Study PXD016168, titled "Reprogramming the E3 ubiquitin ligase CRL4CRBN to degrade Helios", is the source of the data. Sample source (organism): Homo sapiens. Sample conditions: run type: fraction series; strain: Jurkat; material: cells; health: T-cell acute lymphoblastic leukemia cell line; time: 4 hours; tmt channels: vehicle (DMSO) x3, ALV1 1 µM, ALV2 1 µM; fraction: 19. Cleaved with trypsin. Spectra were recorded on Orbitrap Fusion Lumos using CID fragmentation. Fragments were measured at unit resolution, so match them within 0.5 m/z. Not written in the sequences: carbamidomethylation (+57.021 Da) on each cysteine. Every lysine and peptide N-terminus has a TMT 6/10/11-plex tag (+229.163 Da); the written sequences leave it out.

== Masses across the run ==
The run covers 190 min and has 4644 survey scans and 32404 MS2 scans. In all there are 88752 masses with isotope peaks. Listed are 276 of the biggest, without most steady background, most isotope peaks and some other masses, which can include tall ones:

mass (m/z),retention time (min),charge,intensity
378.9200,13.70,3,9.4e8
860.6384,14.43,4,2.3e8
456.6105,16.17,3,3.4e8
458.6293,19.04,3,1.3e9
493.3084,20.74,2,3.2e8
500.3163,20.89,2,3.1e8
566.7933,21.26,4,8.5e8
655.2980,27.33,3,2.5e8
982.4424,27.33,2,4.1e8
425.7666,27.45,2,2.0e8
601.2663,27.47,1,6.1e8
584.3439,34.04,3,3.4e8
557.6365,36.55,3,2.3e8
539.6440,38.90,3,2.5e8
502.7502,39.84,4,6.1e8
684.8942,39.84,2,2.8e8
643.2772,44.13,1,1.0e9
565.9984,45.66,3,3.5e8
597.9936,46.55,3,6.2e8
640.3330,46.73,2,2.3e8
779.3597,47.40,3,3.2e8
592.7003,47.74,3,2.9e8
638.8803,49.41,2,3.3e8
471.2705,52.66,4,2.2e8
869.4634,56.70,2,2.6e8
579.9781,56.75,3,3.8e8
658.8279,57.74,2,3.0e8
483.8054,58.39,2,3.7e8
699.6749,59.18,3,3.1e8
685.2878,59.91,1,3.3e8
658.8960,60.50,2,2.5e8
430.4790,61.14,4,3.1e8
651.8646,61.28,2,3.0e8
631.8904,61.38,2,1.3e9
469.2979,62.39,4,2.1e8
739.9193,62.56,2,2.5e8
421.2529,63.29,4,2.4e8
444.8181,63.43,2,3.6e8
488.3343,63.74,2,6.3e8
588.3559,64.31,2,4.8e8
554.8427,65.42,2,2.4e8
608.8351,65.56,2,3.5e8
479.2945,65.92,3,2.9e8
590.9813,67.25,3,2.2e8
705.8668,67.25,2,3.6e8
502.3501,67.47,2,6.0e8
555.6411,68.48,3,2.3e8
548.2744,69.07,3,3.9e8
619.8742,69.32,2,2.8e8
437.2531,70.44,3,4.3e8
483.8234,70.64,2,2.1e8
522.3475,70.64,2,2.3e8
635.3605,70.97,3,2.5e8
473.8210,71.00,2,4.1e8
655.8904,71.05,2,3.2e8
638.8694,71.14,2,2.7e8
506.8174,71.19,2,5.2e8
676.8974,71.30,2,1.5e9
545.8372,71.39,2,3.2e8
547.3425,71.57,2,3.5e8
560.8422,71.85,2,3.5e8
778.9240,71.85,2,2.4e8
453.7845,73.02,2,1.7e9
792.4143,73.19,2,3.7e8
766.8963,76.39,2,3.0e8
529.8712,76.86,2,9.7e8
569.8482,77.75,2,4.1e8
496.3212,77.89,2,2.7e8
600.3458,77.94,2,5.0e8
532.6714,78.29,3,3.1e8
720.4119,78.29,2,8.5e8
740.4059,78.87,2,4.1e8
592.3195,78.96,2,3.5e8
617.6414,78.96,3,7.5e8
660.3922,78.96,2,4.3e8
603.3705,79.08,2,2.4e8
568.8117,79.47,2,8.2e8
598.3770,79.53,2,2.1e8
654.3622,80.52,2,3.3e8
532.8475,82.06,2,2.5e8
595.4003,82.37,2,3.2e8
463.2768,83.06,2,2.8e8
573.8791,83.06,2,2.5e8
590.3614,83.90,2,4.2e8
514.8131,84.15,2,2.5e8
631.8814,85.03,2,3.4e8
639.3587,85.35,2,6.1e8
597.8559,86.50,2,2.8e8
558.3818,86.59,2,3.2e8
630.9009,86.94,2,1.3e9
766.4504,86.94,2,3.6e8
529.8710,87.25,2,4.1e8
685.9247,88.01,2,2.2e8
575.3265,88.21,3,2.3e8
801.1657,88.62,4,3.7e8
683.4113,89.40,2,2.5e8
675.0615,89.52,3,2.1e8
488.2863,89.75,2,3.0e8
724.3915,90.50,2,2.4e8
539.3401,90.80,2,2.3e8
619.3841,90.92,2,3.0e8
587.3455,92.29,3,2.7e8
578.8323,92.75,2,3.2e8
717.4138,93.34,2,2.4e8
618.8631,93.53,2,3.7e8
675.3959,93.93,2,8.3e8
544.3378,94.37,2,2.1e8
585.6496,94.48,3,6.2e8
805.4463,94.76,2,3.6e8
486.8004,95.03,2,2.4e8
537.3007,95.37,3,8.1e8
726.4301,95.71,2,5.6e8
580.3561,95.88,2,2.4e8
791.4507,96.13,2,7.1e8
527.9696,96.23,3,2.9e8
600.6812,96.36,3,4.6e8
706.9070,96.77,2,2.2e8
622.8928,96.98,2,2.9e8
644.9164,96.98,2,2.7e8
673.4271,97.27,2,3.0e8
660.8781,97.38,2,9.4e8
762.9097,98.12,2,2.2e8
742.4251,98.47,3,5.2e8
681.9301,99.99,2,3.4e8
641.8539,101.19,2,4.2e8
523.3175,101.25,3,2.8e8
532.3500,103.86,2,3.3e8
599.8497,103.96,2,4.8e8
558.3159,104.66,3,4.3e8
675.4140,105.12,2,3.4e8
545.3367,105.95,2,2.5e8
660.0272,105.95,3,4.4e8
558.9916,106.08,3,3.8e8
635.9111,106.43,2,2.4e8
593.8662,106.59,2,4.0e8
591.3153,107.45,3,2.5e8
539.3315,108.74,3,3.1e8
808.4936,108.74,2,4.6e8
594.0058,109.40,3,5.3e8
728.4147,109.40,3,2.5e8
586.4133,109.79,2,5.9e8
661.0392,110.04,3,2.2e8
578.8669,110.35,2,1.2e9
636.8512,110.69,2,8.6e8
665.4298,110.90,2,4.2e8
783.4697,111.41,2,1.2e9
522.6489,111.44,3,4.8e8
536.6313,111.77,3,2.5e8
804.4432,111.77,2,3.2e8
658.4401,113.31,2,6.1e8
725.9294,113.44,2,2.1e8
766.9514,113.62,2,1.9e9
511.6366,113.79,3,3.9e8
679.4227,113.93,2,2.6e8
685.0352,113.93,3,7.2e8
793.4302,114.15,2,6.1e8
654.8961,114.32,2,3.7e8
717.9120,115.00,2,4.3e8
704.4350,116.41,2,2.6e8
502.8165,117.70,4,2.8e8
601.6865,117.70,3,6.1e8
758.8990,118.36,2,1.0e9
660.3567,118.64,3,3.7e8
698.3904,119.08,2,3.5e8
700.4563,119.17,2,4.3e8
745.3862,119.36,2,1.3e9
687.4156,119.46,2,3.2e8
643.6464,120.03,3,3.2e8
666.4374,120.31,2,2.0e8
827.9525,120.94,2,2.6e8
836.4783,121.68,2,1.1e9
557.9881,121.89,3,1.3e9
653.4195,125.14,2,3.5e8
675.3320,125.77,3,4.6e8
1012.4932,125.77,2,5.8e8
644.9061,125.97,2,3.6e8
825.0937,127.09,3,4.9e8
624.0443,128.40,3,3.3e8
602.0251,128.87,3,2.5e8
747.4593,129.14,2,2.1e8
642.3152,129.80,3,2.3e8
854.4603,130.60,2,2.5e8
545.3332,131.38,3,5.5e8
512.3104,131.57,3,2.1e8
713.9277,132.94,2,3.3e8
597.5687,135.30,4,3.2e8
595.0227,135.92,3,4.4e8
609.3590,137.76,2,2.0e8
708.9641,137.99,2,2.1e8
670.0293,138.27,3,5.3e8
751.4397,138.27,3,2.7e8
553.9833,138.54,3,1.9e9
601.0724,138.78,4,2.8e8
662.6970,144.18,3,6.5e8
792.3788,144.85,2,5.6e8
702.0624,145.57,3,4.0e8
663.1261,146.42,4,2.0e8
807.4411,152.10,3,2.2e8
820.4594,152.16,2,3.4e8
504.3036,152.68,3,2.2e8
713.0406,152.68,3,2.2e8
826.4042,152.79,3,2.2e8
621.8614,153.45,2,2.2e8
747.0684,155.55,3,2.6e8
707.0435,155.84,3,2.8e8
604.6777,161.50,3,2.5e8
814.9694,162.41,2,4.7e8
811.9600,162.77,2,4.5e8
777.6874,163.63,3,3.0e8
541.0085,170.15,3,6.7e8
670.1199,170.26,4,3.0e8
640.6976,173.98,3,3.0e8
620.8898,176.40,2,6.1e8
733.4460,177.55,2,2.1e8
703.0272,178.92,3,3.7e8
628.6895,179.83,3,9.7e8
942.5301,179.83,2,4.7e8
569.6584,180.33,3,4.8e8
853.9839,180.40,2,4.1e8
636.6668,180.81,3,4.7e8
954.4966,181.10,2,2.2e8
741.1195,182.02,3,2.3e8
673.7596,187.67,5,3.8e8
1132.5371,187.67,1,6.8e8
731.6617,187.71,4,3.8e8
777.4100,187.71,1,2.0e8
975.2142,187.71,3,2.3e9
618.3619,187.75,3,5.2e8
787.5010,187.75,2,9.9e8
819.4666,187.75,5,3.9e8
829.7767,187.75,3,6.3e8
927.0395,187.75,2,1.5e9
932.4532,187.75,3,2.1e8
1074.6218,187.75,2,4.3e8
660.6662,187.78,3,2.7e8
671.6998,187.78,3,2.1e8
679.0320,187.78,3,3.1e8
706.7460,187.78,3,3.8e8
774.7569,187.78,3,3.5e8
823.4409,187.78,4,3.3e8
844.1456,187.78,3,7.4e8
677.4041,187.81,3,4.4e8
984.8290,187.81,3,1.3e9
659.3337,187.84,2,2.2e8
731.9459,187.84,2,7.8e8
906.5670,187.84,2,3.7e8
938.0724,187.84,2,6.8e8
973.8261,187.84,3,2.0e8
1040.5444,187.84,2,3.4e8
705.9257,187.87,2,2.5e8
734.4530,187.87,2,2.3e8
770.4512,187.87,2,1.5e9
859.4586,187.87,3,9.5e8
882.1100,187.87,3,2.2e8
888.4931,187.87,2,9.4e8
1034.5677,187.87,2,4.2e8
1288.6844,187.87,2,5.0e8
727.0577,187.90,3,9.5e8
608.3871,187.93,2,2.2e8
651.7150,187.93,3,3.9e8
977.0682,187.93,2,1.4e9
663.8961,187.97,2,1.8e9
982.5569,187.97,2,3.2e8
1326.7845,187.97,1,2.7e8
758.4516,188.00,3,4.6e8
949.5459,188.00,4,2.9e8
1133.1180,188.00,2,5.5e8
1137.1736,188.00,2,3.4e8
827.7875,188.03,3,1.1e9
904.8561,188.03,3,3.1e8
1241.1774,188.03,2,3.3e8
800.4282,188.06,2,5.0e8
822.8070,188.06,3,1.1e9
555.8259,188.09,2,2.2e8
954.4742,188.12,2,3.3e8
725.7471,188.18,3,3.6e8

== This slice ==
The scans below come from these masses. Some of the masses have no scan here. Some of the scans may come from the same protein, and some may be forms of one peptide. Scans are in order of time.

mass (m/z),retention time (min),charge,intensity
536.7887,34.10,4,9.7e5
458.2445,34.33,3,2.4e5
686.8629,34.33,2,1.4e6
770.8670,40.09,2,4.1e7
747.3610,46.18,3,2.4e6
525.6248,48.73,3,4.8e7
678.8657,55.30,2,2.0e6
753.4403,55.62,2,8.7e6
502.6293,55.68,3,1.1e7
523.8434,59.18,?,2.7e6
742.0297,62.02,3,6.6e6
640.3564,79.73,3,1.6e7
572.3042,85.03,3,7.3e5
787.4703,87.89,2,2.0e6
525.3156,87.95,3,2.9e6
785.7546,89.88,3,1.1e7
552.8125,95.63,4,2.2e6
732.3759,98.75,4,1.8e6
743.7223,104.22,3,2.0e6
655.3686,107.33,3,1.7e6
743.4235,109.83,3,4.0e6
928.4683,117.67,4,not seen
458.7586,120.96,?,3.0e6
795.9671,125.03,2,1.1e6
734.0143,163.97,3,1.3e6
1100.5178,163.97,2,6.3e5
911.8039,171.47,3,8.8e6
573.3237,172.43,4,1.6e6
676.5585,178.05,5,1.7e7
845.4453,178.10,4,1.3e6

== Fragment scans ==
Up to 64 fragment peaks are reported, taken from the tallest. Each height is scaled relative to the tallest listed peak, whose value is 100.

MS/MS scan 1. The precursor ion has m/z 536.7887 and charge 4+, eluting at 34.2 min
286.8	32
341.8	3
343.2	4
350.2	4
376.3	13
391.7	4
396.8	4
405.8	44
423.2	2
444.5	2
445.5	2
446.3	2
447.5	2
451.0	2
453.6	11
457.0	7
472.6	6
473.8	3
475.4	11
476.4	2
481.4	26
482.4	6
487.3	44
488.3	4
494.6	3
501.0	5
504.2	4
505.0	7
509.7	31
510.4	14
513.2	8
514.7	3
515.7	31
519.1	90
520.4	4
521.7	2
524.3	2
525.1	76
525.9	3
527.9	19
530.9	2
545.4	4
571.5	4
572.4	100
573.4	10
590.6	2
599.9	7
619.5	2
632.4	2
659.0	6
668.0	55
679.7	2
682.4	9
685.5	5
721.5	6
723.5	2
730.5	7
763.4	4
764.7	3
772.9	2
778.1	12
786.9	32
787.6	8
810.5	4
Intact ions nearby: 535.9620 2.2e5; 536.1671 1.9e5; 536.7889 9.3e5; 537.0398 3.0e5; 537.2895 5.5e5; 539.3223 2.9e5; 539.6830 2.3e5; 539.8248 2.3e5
Leading candidate: EADHQPPGHCTLPVK
Conf.: secure
Interpreted peaks: y3++ (286.8), y1 (376.3), b5++ (405.8), y2 (475.4), y2 M+1 (476.4), b11+++ (487.3), b12+++ (525.1), b3 (545.4), y3 (572.4), y3 M+1 (573.4), b9++ (599.9), y9++ (619.5), y10++ (668.0), b4 (682.4), y4 (685.5), b11++ (730.5), b12-H2O++ (778.1), b12++ (786.9), b5 (810.5)

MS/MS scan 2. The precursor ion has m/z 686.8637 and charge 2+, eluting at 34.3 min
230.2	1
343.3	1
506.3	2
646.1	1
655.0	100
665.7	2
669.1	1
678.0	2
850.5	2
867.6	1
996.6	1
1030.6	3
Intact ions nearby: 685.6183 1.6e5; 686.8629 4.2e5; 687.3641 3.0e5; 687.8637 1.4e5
Leading candidate: FESQEM[+15.9949]K
Conf.: probable
Interpreted peaks: parent-H2O++ (678.0)

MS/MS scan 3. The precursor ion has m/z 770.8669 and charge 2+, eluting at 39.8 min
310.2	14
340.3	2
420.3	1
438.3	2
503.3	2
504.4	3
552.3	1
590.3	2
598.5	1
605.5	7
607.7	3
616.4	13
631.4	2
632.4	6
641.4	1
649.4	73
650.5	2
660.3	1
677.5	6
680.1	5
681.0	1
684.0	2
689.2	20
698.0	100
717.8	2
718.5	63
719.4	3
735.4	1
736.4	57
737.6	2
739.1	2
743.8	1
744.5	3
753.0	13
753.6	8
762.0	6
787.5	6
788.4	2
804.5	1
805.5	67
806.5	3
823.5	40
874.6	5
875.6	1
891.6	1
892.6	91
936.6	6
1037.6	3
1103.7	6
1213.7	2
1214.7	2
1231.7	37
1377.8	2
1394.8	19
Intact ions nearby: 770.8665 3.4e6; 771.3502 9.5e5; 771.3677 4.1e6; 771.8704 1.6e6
Leading candidate: CNTLSSPNQYQ
Conf.: secure
Interpreted peaks: y2 (310.2), y3-H2O (420.3), y3 (438.3), b2 (504.4), y4 (552.3), b3 (605.5), y5-NH3 (632.4), y5 (649.4), y5 M+1 (650.5), b4 (718.5), y6 (736.4), y6 M+1 (737.6), parent-H2O++ (762.0), b5-H2O (787.5), b5 (805.5), y7 (823.5), b6-H2O (874.6), b6 (892.6), y8 (936.6), y9 (1037.6), b8 (1103.7), b9 (1231.7), b10-NH3 (1377.8), b10 (1394.8)

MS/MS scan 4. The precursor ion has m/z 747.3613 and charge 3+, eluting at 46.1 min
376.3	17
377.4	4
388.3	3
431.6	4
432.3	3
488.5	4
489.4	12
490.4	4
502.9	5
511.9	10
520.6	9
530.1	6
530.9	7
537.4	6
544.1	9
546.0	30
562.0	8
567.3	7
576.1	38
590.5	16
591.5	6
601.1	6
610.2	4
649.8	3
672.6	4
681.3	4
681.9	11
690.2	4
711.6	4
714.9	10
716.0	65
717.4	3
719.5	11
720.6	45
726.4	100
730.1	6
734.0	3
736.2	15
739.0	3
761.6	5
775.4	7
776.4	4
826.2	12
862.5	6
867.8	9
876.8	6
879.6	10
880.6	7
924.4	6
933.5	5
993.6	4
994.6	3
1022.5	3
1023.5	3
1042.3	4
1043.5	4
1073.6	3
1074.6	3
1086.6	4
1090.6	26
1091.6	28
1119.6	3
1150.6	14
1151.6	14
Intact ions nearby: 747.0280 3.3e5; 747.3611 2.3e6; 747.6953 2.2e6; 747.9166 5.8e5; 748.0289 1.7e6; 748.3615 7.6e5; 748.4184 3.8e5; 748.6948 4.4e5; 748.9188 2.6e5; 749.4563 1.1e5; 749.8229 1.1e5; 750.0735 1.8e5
Leading candidate: FM[+15.9949]NHSCQPNCETLK
Conf.: secure
Interpreted peaks: y1 (376.3), b4++ (388.3), y2 (489.4), y2 M+1 (490.4), b6++ (511.9), y7++ (546.0), b7++ (576.1), y3 (590.5), y3 M+1 (591.5), y4 (719.5), b4 (775.4), b4 M+1 (776.4), b11++ (826.2), y5 (879.6), y5 M+1 (880.6), y6 (993.6), y6 M+1 (994.6), b6 (1022.5), y7-NH3 (1073.6), y7 (1090.6), b7 (1150.6)

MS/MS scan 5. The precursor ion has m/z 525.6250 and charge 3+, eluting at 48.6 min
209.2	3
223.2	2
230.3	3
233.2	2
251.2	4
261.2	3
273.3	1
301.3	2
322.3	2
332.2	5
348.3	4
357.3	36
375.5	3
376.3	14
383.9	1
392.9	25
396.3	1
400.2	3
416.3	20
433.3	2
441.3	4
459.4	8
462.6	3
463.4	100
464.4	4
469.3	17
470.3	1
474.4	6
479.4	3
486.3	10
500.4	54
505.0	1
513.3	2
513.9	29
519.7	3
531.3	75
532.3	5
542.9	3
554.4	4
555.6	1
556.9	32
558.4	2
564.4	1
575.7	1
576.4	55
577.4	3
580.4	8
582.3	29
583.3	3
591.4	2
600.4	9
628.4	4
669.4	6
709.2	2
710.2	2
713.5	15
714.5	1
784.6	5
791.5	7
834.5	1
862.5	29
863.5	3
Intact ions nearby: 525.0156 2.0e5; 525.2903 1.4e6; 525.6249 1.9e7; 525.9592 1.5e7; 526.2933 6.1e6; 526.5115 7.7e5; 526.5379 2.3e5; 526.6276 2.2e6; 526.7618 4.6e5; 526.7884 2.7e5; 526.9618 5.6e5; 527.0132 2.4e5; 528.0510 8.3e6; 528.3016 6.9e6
Leading candidate: ADDPYAHLSK
Conf.: secure
Interpreted peaks: y4++ (357.3), y1 (376.3), y5++ (392.9), b2 (416.3), y2 (463.4), y2 M+1 (464.4), y6++ (474.4), b7++ (500.4), y7-H2O++ (513.9), b3 (531.3), b3 M+1 (532.3), b8++ (556.9), y3 (576.4), y3 M+1 (577.4), y8++ (580.4), b9++ or a4 (600.4), b4 (628.4), y4 (713.5), y4 M+1 (714.5), y5 (784.6), b5 (791.5), b6 (862.5), b6 M+1 (863.5)

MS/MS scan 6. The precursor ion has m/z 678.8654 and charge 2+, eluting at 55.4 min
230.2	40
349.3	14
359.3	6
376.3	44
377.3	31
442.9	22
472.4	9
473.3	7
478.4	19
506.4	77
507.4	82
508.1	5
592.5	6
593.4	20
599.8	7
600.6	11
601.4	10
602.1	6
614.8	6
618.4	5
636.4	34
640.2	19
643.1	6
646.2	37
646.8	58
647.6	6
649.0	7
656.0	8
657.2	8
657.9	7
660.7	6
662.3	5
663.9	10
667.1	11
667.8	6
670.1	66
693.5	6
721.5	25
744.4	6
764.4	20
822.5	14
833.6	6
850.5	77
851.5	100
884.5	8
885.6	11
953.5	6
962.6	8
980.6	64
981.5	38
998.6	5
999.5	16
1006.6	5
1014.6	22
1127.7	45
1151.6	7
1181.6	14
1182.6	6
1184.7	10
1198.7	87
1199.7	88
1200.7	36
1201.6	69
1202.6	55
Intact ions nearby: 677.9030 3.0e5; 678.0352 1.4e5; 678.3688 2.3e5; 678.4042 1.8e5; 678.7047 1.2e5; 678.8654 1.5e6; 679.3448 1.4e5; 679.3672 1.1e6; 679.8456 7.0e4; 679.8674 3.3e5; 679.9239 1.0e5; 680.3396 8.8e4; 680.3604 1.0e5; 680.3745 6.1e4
Leading candidate: FESQEMK
Conf.: secure
Interpreted peaks: a1 (349.3), y1-NH3 (359.3), y1 (376.3), a2 (478.4), b2 (506.4), y2 (507.4), b3 (593.4), y3-H2O (618.4), y3 (636.4), parent-H2O++ (670.1), a4 (693.5), b4 (721.5), y4 (764.4), b5 (850.5), y5 (851.5), a6 (953.5), y6-H2O (962.6), y6 (980.6)

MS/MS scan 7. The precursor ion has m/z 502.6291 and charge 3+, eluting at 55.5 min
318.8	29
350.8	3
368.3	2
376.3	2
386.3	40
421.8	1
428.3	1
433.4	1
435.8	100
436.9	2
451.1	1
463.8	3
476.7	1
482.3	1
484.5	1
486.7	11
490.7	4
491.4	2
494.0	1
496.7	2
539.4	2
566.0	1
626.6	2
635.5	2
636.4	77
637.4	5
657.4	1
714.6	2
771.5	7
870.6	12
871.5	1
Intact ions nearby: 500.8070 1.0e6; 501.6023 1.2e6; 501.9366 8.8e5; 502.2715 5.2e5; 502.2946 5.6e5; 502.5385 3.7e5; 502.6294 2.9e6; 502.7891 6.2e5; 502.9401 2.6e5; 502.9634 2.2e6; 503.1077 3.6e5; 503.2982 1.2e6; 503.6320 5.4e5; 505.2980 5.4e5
Leading candidate: SSPQAAVPYK
Conf.: probable
Interpreted peaks: y3++ (318.8), b5++ (350.8), y4++ (368.3), b6++ or b2-H2O (386.3), b7++ (435.8), y3 (636.4), y3 M+1 (637.4), b6 (771.5), b7 (870.6), b7 M+1 (871.5)

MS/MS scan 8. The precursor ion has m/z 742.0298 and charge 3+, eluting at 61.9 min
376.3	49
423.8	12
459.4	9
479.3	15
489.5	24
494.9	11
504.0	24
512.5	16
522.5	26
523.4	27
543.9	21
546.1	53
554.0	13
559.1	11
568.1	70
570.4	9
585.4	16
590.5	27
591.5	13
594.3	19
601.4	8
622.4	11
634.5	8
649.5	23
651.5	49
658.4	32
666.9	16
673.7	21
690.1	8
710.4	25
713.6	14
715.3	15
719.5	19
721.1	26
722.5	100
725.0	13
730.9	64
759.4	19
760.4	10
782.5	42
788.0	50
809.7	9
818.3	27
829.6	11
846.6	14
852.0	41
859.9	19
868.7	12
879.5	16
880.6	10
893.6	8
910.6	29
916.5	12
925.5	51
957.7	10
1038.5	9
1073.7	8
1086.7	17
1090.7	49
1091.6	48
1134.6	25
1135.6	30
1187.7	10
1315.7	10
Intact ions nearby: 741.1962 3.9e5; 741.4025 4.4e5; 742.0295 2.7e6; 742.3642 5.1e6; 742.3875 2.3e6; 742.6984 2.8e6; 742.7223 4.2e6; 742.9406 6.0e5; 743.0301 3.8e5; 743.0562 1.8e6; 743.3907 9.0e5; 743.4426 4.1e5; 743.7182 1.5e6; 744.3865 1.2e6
Relative to scan 4, the neutral mass is about 15.99 Da lighter. The peaks in common include scan 4's y1, y2, y3, y4, y5, y7 and y7++. Moved by the same mass, divided by the ion's charge: that scan's b4 to 759.4, b6++ to 504.0, b7 to 1134.6, b7++ to 568.1.
Leading candidate: FMNHSCQPNCETLK
Conf.: secure
Interpreted peaks: y1 (376.3), b5++ (423.8), y2 (489.5), b6++ (504.0), y7++ (546.1), b7++ (568.1), y3 (590.5), y3 M+1 (591.5), b3 (622.4), b9++ (673.7), y9++ (690.1), y4 (719.5), b4 (759.4), b4 M+1 (760.4), b5 (846.6), b12++ (868.7), y5 (879.5), y5 M+1 (880.6), y7-NH3 (1073.7), y7 (1090.7), b7 (1134.6)

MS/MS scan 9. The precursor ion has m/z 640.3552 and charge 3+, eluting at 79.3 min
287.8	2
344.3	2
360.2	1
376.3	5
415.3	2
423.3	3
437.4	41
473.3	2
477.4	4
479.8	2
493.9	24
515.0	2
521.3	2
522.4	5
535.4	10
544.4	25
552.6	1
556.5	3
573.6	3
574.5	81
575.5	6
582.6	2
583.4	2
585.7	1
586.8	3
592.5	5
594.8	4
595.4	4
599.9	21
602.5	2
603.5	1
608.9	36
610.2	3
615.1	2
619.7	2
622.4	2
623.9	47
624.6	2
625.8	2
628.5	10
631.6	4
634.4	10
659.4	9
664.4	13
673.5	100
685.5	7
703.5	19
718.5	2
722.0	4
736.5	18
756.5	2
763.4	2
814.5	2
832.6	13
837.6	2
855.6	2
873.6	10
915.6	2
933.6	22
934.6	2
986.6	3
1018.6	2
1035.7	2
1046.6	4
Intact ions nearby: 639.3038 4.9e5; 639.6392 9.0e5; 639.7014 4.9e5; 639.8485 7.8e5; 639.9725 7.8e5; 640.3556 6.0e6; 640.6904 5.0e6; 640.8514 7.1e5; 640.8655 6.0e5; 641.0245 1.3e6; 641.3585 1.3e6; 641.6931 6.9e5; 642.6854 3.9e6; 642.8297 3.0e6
Leading candidate: YETIHLTEEPTK
Conf.: secure
Interpreted peaks: y3++ (287.8), y1 (376.3), b5++ (437.4), y2 (477.4), b6++ (493.9), b2 (522.4), b7-H2O++ (535.4), b7++ (544.4), y3-H2O (556.5), y3 (574.5), y3 M+1 (575.5), y8++ (592.5), a3 (595.4), b8-H2O++ (599.9), b8++ (608.9), parent-H2O+++ (634.4), b9-H2O++ (664.4), b9++ (673.5), y4-H2O (685.5), y4 (703.5), b10++ (722.0), b4 (736.5), y5-H2O (814.5), y5 (832.6), b5-H2O (855.6), b5 (873.6), y6 (933.6), y6 M+1 (934.6), b6 (986.6), y7 (1046.6)

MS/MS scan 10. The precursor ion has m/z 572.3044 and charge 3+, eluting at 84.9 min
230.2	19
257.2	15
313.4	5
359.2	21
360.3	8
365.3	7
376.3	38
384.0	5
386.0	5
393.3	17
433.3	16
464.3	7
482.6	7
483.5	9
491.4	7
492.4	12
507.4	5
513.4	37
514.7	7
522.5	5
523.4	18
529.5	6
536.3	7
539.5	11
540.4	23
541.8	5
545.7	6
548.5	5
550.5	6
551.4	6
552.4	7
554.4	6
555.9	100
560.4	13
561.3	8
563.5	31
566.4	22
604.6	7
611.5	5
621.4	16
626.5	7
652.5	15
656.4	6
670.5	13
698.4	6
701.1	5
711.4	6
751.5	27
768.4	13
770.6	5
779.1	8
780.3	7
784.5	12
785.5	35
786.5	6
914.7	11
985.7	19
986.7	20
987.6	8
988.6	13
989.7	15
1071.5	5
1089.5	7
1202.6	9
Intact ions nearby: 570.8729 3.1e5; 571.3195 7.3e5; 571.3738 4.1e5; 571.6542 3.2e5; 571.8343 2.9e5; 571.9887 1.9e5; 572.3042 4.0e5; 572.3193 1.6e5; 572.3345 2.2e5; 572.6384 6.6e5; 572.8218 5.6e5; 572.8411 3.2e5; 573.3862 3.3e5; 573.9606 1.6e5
Leading candidate: SFFSSCGSLHK
Conf.: secure
Interpreted peaks: y2++ (257.2), y1-NH3 (359.2), y1 (376.3), y5++ (386.0), b5++ (393.3), b2 (464.3), y2 (513.4), b8-H2O++ (536.3), parent-H2O+++ (566.4), b3 (611.5), b10++ (670.5), b4 (698.4), y5 (770.6), b5 (785.5), b5 M+1 (786.5), b8-H2O (1071.5), b8 (1089.5), b9 (1202.6)

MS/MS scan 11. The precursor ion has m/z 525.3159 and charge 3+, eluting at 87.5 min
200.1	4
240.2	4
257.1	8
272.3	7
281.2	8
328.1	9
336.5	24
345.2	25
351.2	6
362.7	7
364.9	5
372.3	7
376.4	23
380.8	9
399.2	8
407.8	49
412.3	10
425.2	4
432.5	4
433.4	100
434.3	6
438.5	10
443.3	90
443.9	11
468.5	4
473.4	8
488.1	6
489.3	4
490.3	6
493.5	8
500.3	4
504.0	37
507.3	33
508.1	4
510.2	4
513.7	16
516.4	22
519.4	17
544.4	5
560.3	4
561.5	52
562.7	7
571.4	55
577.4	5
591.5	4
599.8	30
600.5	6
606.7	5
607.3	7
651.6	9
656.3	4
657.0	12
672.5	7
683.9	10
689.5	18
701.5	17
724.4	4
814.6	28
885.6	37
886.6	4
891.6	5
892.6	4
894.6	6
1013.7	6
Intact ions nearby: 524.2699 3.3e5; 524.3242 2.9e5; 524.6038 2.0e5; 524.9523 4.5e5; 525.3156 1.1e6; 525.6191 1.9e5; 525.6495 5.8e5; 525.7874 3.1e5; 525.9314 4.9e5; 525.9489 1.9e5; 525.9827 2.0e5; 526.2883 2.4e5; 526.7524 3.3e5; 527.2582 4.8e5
Leading candidate: TLEQLAQQGK
Conf.: secure
Interpreted peaks: y3++ (281.2), y4++ (345.2), y1 (376.4), y5++ (380.8), b5++ (407.8), y2 (433.4), b6++ (443.3), b7++ (507.3), parent-H2O+++ (519.4), y3-NH3 (544.4), y3 (561.5), y3 M+1 (562.7), b8++ (571.4), b9++ (599.8), y4-NH3 (672.5), y4 (689.5), b4 (701.5), b5 (814.6), b6 (885.6), b6 M+1 (886.6), b7 (1013.7)

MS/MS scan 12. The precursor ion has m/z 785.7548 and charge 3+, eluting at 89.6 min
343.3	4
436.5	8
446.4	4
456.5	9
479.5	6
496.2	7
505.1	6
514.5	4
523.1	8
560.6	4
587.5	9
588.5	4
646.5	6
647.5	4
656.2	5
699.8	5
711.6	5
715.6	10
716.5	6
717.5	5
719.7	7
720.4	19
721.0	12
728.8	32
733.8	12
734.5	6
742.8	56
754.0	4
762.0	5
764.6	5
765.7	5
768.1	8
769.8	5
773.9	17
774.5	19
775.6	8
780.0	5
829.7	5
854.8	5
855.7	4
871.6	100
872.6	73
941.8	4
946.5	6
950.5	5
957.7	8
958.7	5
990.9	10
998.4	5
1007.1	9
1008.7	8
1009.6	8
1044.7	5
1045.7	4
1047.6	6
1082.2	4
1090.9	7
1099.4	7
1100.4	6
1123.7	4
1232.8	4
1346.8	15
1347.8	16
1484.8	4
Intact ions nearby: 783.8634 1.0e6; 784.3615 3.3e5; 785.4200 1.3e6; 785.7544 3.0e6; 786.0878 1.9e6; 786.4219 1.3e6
Leading candidate: none found

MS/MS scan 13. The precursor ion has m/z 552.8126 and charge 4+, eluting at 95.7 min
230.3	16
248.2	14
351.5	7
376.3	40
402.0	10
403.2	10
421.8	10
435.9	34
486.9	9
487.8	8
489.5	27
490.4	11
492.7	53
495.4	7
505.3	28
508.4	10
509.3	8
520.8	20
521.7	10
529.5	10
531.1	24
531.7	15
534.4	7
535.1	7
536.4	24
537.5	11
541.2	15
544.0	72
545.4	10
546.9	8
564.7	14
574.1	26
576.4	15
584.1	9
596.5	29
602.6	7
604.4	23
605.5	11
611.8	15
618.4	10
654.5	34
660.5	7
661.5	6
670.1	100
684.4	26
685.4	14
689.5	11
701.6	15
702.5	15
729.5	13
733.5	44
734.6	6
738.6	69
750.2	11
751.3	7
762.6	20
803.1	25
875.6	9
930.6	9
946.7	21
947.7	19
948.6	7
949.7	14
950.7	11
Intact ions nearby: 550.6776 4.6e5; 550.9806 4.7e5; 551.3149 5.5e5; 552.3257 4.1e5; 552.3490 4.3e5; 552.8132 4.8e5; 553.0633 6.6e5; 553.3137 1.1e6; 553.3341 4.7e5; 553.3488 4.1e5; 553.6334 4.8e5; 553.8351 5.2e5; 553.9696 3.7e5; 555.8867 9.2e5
Leading candidate: CVNVQEFEQSRIIK
Conf.: outside chance
Interpreted peaks: y1 (376.3), y2 or b2 (489.5), y3 (602.6), b8++ (618.4), b4-H2O (684.4), b4-H2O M+1 (685.4), b4 (702.5)

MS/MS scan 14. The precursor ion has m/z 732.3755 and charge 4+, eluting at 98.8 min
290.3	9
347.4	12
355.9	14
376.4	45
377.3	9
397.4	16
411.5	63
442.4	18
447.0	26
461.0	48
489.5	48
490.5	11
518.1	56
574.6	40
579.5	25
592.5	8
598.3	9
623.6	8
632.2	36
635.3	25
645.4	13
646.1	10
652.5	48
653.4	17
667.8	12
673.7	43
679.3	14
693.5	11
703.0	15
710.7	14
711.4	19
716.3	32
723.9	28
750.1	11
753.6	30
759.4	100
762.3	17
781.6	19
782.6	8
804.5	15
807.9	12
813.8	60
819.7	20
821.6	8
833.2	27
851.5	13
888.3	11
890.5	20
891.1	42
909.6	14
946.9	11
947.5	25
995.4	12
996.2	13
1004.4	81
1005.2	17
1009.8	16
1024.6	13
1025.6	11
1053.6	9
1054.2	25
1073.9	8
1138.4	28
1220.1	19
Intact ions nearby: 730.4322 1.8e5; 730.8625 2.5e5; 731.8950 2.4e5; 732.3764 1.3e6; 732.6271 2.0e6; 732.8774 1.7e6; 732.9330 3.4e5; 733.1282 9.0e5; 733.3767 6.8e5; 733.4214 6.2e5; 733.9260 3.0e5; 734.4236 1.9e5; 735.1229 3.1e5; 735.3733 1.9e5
Leading candidate: unassigned

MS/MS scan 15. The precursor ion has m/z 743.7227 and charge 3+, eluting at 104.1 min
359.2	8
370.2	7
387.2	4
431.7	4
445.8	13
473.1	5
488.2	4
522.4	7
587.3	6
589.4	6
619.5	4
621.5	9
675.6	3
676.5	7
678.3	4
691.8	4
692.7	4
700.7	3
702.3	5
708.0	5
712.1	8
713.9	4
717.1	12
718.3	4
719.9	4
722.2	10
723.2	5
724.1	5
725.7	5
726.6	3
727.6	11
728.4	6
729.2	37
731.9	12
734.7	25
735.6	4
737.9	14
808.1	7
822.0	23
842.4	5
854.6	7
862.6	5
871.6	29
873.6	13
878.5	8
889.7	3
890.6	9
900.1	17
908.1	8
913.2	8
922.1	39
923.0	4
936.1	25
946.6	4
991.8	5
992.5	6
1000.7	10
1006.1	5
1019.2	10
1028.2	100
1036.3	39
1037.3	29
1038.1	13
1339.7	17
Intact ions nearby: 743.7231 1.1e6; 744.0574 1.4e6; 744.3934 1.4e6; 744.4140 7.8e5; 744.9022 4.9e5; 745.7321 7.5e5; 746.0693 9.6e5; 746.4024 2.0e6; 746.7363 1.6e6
Leading candidate: EYVLRPSYNGSFVTPDR
Conf.: secure
Interpreted peaks: b1 (359.2), y3-NH3 (370.2), y3 (387.2), b5++ (445.8), y4 (488.2), b2 (522.4), y5 (587.3), b8++ (619.5), b3 (621.5), b9++ (676.5), b4 or y6 (734.7), parent-H2O+++ (737.9), b12++ (822.0), y15++ (854.6), b13++ (871.6), b5-NH3 (873.6), y8 (878.5), b5 (890.6), b14++ (922.1), y16++ (936.1), y9 (992.5), b16-H2O++ (1019.2), b16++ (1028.2), y12 (1339.7)

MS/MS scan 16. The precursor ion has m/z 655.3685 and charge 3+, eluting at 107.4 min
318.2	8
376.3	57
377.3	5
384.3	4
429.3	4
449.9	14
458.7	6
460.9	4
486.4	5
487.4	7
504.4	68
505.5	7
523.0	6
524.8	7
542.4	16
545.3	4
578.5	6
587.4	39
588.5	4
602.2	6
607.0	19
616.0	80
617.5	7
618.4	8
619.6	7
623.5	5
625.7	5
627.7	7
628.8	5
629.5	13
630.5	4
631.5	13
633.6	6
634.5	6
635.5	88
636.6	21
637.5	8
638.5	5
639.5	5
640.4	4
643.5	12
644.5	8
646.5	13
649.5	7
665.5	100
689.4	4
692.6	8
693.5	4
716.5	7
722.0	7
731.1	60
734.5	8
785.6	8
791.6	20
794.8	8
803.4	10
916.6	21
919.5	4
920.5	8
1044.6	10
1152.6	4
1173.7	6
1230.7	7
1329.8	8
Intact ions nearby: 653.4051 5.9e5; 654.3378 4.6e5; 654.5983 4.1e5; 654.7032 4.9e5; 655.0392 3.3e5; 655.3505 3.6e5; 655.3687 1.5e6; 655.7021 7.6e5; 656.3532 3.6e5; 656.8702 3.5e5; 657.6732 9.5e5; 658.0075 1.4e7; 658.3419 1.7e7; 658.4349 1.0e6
Leading candidate: AQLSSSLQEGVMQK
Conf.: secure
Interpreted peaks: y3++ (318.2), y1 (376.3), y1 M+1 (377.3), b2 (429.3), b7-H2O++ (449.9), y6++ (460.9), y2-H2O (486.4), y2-NH3 (487.4), y2 (504.4), y2 M+1 (505.5), b8++ (523.0), y7++ (524.8), b3 (542.4), b9++ (587.4), b10-H2O++ (607.0), b10++ (616.0), y3-H2O (617.5), y3-NH3 (618.4), b4 (629.5), b4 M+1 (630.5), y3 (635.5), y3 M+1 (636.6), b11++ (665.5), b12-H2O++ (722.0), b12++ (731.1), y4 (734.5), y5 (791.6), b6 (803.4), b7 (916.6), y6 (920.5), b8 (1044.6), b9 (1173.7), b10 (1230.7), b11 (1329.8)

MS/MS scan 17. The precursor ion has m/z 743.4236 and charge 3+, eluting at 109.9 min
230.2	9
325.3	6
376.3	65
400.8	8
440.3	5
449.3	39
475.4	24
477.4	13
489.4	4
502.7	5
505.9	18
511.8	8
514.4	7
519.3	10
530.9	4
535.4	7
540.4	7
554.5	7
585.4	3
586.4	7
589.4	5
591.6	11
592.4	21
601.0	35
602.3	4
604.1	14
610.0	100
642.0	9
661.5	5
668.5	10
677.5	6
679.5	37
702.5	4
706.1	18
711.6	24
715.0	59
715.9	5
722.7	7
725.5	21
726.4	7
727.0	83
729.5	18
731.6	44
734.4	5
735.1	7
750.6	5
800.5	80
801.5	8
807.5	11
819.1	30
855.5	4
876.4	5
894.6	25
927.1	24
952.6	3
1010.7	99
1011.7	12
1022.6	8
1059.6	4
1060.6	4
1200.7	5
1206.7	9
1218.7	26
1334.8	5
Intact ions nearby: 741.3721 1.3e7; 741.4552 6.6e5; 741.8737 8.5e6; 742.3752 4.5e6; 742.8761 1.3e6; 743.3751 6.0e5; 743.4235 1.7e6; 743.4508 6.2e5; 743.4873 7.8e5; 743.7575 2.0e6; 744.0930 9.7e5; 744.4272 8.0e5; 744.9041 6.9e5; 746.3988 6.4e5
Leading candidate: TSTPLAPLPVQSQSDTK
Conf.: secure
Interpreted peaks: y1 (376.3), b6++ (400.8), b7++ (449.3), y2 (477.4), b8++ (505.9), y7++ (511.8), b3 (519.3), b9++ (554.5), y3 (592.4), y9-H2O++ (601.0), b10++ (604.1), y9++ (610.0), y4-H2O (661.5), y4 (679.5), b12-H2O++ (702.5), y11-H2O++ (706.1), b12++ or b5-H2O (711.6), y11++ (715.0), b5 (729.5), y12++ (750.6), b6 (800.5), b6 M+1 (801.5), y5 (807.5), b14++ (819.1), y14++ (855.5), y6 (894.6), b16++ (927.1), b8 (1010.7), b8 M+1 (1011.7), y7 (1022.6), y9-H2O (1200.7), b10 (1206.7), y9 (1218.7), b11 (1334.8)

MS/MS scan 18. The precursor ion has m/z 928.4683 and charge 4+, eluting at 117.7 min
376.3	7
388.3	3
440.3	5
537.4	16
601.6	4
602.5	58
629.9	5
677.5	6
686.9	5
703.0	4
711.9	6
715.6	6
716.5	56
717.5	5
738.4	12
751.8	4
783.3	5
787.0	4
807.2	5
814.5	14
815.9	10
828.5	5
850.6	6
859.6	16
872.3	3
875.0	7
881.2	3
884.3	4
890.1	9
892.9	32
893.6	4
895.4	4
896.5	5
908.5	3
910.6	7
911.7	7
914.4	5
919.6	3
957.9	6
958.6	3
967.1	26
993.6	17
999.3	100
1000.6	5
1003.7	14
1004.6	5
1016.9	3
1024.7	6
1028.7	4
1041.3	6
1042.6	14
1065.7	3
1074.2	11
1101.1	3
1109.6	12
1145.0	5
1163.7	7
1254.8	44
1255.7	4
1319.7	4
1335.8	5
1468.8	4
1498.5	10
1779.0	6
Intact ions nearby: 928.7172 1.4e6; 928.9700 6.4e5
Leading candidate: PLFESSICGDSAADVSQSEENGQKPENK
Conf.: secure
Interpreted peaks: y1 (376.3), b2 (440.3), y5++ (537.4), y3-NH3 (602.5), y4 or b4 (716.5), y10++ (815.9), y11++ (859.6), b15++ (890.1), y13++ (967.1), y24-H2O+++ or y24-NH3+++ (993.6), y24+++ (999.3), b7 (1003.7), b7 M+1 (1004.6), b18++ (1041.3), y25+++ (1042.6), y15++ (1074.2), y16++ (1109.6), b8 (1163.7), b23++ (1319.7), b10 (1335.8), y24++ or b24++ (1498.5), b15 (1779.0)

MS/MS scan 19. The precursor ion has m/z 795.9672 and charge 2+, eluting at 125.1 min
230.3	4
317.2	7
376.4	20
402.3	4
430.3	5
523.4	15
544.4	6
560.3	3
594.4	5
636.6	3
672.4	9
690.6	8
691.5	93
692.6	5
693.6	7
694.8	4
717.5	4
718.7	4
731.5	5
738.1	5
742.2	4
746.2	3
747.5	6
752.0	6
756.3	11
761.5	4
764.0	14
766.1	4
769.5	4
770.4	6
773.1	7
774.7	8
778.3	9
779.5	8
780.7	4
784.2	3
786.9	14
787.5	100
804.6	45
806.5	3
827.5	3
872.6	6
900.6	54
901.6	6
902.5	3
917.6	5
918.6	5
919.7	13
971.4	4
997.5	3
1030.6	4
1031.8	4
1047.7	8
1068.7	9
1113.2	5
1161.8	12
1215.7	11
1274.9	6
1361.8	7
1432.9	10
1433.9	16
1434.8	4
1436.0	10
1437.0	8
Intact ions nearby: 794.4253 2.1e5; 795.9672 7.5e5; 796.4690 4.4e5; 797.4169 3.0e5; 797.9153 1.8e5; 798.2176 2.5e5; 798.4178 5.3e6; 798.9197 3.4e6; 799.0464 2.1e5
Leading candidate: SLNQDIPAFK
Conf.: secure
Interpreted peaks: b1 (317.2), y1 (376.4), a2 (402.3), b2 (430.3), y2 (523.4), b3 (544.4), y3 (594.4), b4 (672.4), y4 (691.5), y4 M+1 (692.6), b5-H2O (769.5), parent-H2O++ (786.9), y5 (804.6), a6 (872.6), b6 (900.6), y6 (919.7), b7 (997.5), y7-NH3 (1030.6), y7 (1047.7), b8 (1068.7), y8 (1161.8), b9 (1215.7), y9 (1274.9)

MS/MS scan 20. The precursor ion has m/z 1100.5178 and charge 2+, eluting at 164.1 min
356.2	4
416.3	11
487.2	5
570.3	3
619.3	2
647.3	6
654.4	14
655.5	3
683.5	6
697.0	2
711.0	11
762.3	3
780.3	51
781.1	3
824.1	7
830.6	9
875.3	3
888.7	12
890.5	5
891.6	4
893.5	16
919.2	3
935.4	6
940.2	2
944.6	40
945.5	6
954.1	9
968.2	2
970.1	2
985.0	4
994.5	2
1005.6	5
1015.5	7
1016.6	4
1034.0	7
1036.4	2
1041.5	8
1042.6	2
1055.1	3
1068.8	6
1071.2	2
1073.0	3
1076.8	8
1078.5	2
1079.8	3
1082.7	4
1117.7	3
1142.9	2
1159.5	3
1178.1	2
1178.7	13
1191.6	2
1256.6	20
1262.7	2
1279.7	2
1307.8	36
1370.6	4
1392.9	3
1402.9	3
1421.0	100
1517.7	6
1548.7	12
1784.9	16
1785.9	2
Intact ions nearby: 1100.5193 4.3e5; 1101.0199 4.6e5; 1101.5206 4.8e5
Leading candidate: SVPGIFNPHEIPEEMCD
Conf.: secure
Interpreted peaks: b2 (416.3), b10++ (654.4), b5 (683.5), b11++ (711.0), y6-H2O (762.3), y6 (780.3), b13++ (824.1), b6 (830.6), y7-H2O (875.3), b14++ (888.7), y7 (893.5), b7 (944.6), b7 M+1 (945.5), b15++ (954.1), b8 (1041.5), b8 M+1 (1042.6), y9 (1159.5), b9 (1178.7), y10 (1256.6), a10 (1279.7), b10 (1307.8), y11 (1370.6), a11 (1392.9), b11-H2O (1402.9), b11 (1421.0), y12 (1517.7), y15 (1784.9), y15 M+1 (1785.9)

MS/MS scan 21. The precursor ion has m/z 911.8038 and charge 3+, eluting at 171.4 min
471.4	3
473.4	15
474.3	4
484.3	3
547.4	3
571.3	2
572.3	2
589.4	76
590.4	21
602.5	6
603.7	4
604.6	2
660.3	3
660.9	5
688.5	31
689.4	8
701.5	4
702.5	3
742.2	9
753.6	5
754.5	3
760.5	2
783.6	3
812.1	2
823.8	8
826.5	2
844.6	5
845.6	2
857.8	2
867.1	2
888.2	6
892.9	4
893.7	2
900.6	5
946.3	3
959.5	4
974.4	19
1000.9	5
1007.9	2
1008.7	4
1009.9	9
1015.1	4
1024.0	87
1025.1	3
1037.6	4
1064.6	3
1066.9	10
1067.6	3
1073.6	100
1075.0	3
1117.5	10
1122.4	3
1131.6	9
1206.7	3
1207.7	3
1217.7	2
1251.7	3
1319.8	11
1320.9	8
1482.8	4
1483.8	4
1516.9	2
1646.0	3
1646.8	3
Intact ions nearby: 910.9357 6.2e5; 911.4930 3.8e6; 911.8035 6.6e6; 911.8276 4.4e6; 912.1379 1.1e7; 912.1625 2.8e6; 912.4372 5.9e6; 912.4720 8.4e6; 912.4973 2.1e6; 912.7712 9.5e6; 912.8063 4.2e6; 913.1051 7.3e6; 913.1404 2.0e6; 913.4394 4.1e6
Leading candidate: QLGPQPQDIIYYEDGVVPTTDR
Conf.: probable
Interpreted peaks: b2 (471.4), y5-H2O (571.3), y5 (589.4), y5 M+1 (590.4), y6 (688.5), y6 M+1 (689.4), b11++ (742.2), b5 (753.6), b5 M+1 (754.5), b12++ (823.8), y8-H2O (826.5), y8 (844.6), y8 M+1 (845.6), y9 (959.5), b15++ (974.4), b16++ (1024.0), y20++ (1131.6), b9 (1206.7), b9 M+1 (1207.7), y11 (1251.7), b10 (1319.8), b10 M+1 (1320.9), b11 (1482.8), b11 M+1 (1483.8), b12 (1646.0)

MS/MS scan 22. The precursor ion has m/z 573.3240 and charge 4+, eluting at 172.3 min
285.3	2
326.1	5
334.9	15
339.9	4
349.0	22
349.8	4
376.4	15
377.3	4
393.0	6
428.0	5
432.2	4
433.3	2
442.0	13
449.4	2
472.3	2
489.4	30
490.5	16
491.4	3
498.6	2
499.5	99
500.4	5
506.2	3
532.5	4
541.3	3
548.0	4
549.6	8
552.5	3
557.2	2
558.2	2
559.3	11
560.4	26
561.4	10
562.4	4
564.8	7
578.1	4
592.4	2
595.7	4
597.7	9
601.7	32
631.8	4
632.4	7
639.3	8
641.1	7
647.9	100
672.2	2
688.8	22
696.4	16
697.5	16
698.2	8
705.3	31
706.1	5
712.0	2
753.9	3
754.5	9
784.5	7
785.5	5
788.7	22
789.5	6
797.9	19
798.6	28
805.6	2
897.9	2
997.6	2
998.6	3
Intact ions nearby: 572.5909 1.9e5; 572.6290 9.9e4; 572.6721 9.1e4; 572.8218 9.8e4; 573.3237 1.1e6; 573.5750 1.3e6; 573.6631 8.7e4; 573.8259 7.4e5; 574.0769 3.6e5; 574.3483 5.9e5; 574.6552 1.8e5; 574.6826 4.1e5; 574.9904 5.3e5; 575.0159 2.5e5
Leading candidate: QNSHWDPVSLISHALK
Conf.: secure
Interpreted peaks: b4++ (349.0), y1 (376.4), y1 M+1 (377.3), b5++ (442.0), b2 (472.3), y2 (489.4), b6++ (499.5), b3-H2O (541.3), y8++ (549.6), b3 (559.3), y3 (560.4), y3 M+1 (561.4), b8++ (597.7), b14+++ (601.7), y10++ (647.9), b4 (696.4), y4 or b10++ (697.5), y11++ (705.3), y5 (784.5), y12++ or b12++ (797.9), b6 (997.6)

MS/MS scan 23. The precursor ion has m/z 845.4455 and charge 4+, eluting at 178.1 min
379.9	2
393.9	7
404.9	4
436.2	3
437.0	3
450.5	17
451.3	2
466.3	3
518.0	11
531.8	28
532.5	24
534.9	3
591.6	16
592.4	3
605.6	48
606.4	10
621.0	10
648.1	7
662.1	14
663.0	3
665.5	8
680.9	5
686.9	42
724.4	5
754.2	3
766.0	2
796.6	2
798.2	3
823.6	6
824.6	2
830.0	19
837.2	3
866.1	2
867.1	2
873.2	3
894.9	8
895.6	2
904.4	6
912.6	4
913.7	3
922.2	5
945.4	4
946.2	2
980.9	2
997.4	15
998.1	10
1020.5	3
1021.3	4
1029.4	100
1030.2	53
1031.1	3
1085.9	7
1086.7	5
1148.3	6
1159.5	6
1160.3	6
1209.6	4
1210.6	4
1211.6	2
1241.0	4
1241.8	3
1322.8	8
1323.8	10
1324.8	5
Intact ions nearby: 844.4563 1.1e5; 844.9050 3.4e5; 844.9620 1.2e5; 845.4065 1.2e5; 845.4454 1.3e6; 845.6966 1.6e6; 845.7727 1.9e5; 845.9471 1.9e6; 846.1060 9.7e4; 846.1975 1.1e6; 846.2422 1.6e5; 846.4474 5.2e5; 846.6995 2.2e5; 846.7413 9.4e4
Leading candidate: VHCCLYFIPATGHSLRPLDIEFM[+15.9949]K
Conf.: secure
Interpreted peaks: b5++ (450.5), b2 (466.3), b6++ (531.8), b7++ (605.6), b8++ (662.1), y12++ (866.1), y5 (912.6), y16++ (1029.4), b7 (1209.6), b8 (1322.8)

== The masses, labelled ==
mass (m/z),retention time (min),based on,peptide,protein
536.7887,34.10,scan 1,EADHQPPGHCTLPVK,TRIM32
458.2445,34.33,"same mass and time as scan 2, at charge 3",FESQEM[+15.9949]K,NSD2
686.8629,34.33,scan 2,FESQEM[+15.9949]K,NSD2
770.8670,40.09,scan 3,CNTLSSPNQYQ,CD7
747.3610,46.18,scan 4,FM[+15.9949]NHSCQPNCETLK,NSD2
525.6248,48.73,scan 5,ADDPYAHLSK,ABCF1
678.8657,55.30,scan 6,FESQEMK,NSD2
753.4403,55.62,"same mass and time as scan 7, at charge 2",SSPQAAVPYK,ADNP
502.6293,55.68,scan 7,SSPQAAVPYK,ADNP
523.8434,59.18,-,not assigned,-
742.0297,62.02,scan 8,FMNHSCQPNCETLK,NSD2
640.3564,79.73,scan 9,YETIHLTEEPTK,ADNP
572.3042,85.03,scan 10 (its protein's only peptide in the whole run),SFFSSCGSLHK,SOS2 (rests on one peptide)
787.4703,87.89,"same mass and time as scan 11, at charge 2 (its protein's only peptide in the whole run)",TLEQLAQQGK,PSMC3IP (rests on one peptide)
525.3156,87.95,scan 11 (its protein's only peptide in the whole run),TLEQLAQQGK,PSMC3IP (rests on one peptide)
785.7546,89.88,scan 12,not assigned,-
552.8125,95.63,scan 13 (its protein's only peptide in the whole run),CVNVQEFEQSRIIK (only a guess),"STON1 (or a close relative), if the peptide is right (rests on one peptide)"
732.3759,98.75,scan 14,not assigned,-
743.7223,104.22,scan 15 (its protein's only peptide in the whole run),EYVLRPSYNGSFVTPDR,TOPORS (rests on one peptide)
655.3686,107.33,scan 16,AQLSSSLQEGVMQK,NSD2
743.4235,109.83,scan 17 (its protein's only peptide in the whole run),TSTPLAPLPVQSQSDTK,MICAL3 (rests on one peptide)
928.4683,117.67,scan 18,PLFESSICGDSAADVSQSEENGQKPENK,NSD2
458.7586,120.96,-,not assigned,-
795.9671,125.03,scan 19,SLNQDIPAFK,XPO1
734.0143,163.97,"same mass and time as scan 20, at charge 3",SVPGIFNPHEIPEEMCD,XPO1
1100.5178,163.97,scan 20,SVPGIFNPHEIPEEMCD,XPO1
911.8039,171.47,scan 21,QLGPQPQDIIYYEDGVVPTTDR,CD7
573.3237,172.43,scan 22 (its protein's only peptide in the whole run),QNSHWDPVSLISHALK,MTFR2 (rests on one peptide)
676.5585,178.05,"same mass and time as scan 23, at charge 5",VHCCLYFIPATGHSLRPLDIEFM[+15.9949]K,SEPTIN9
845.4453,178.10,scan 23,VHCCLYFIPATGHSLRPLDIEFM[+15.9949]K,SEPTIN9

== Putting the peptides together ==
- Scans 2, 4, 6, 8, 16 and 18: 4 peptides of Histone-lysine N-methyltransferase NSD2 (NSD2, O96028). These scans cover residues 51-64, 100-106, 137-164 and 1139-1152 of its 1365 residues.
- Scans 3 and 21: 2 peptides of T-cell antigen CD7 (CD7, P09564). These scans cover residues 61-82 and 230-240 of its 240 residues.
- Scans 7 and 9: 2 peptides of Activity-dependent neuroprotector homeobox protein (ADNP, Q9H2P0). These scans cover residues 607-616 and 936-947 of its 1102 residues.
- Scans 19 and 20: 2 peptides of Exportin-1 (XPO1, O14980). These scans cover residues 1003-1012 and 1055-1071 of its 1071 residues.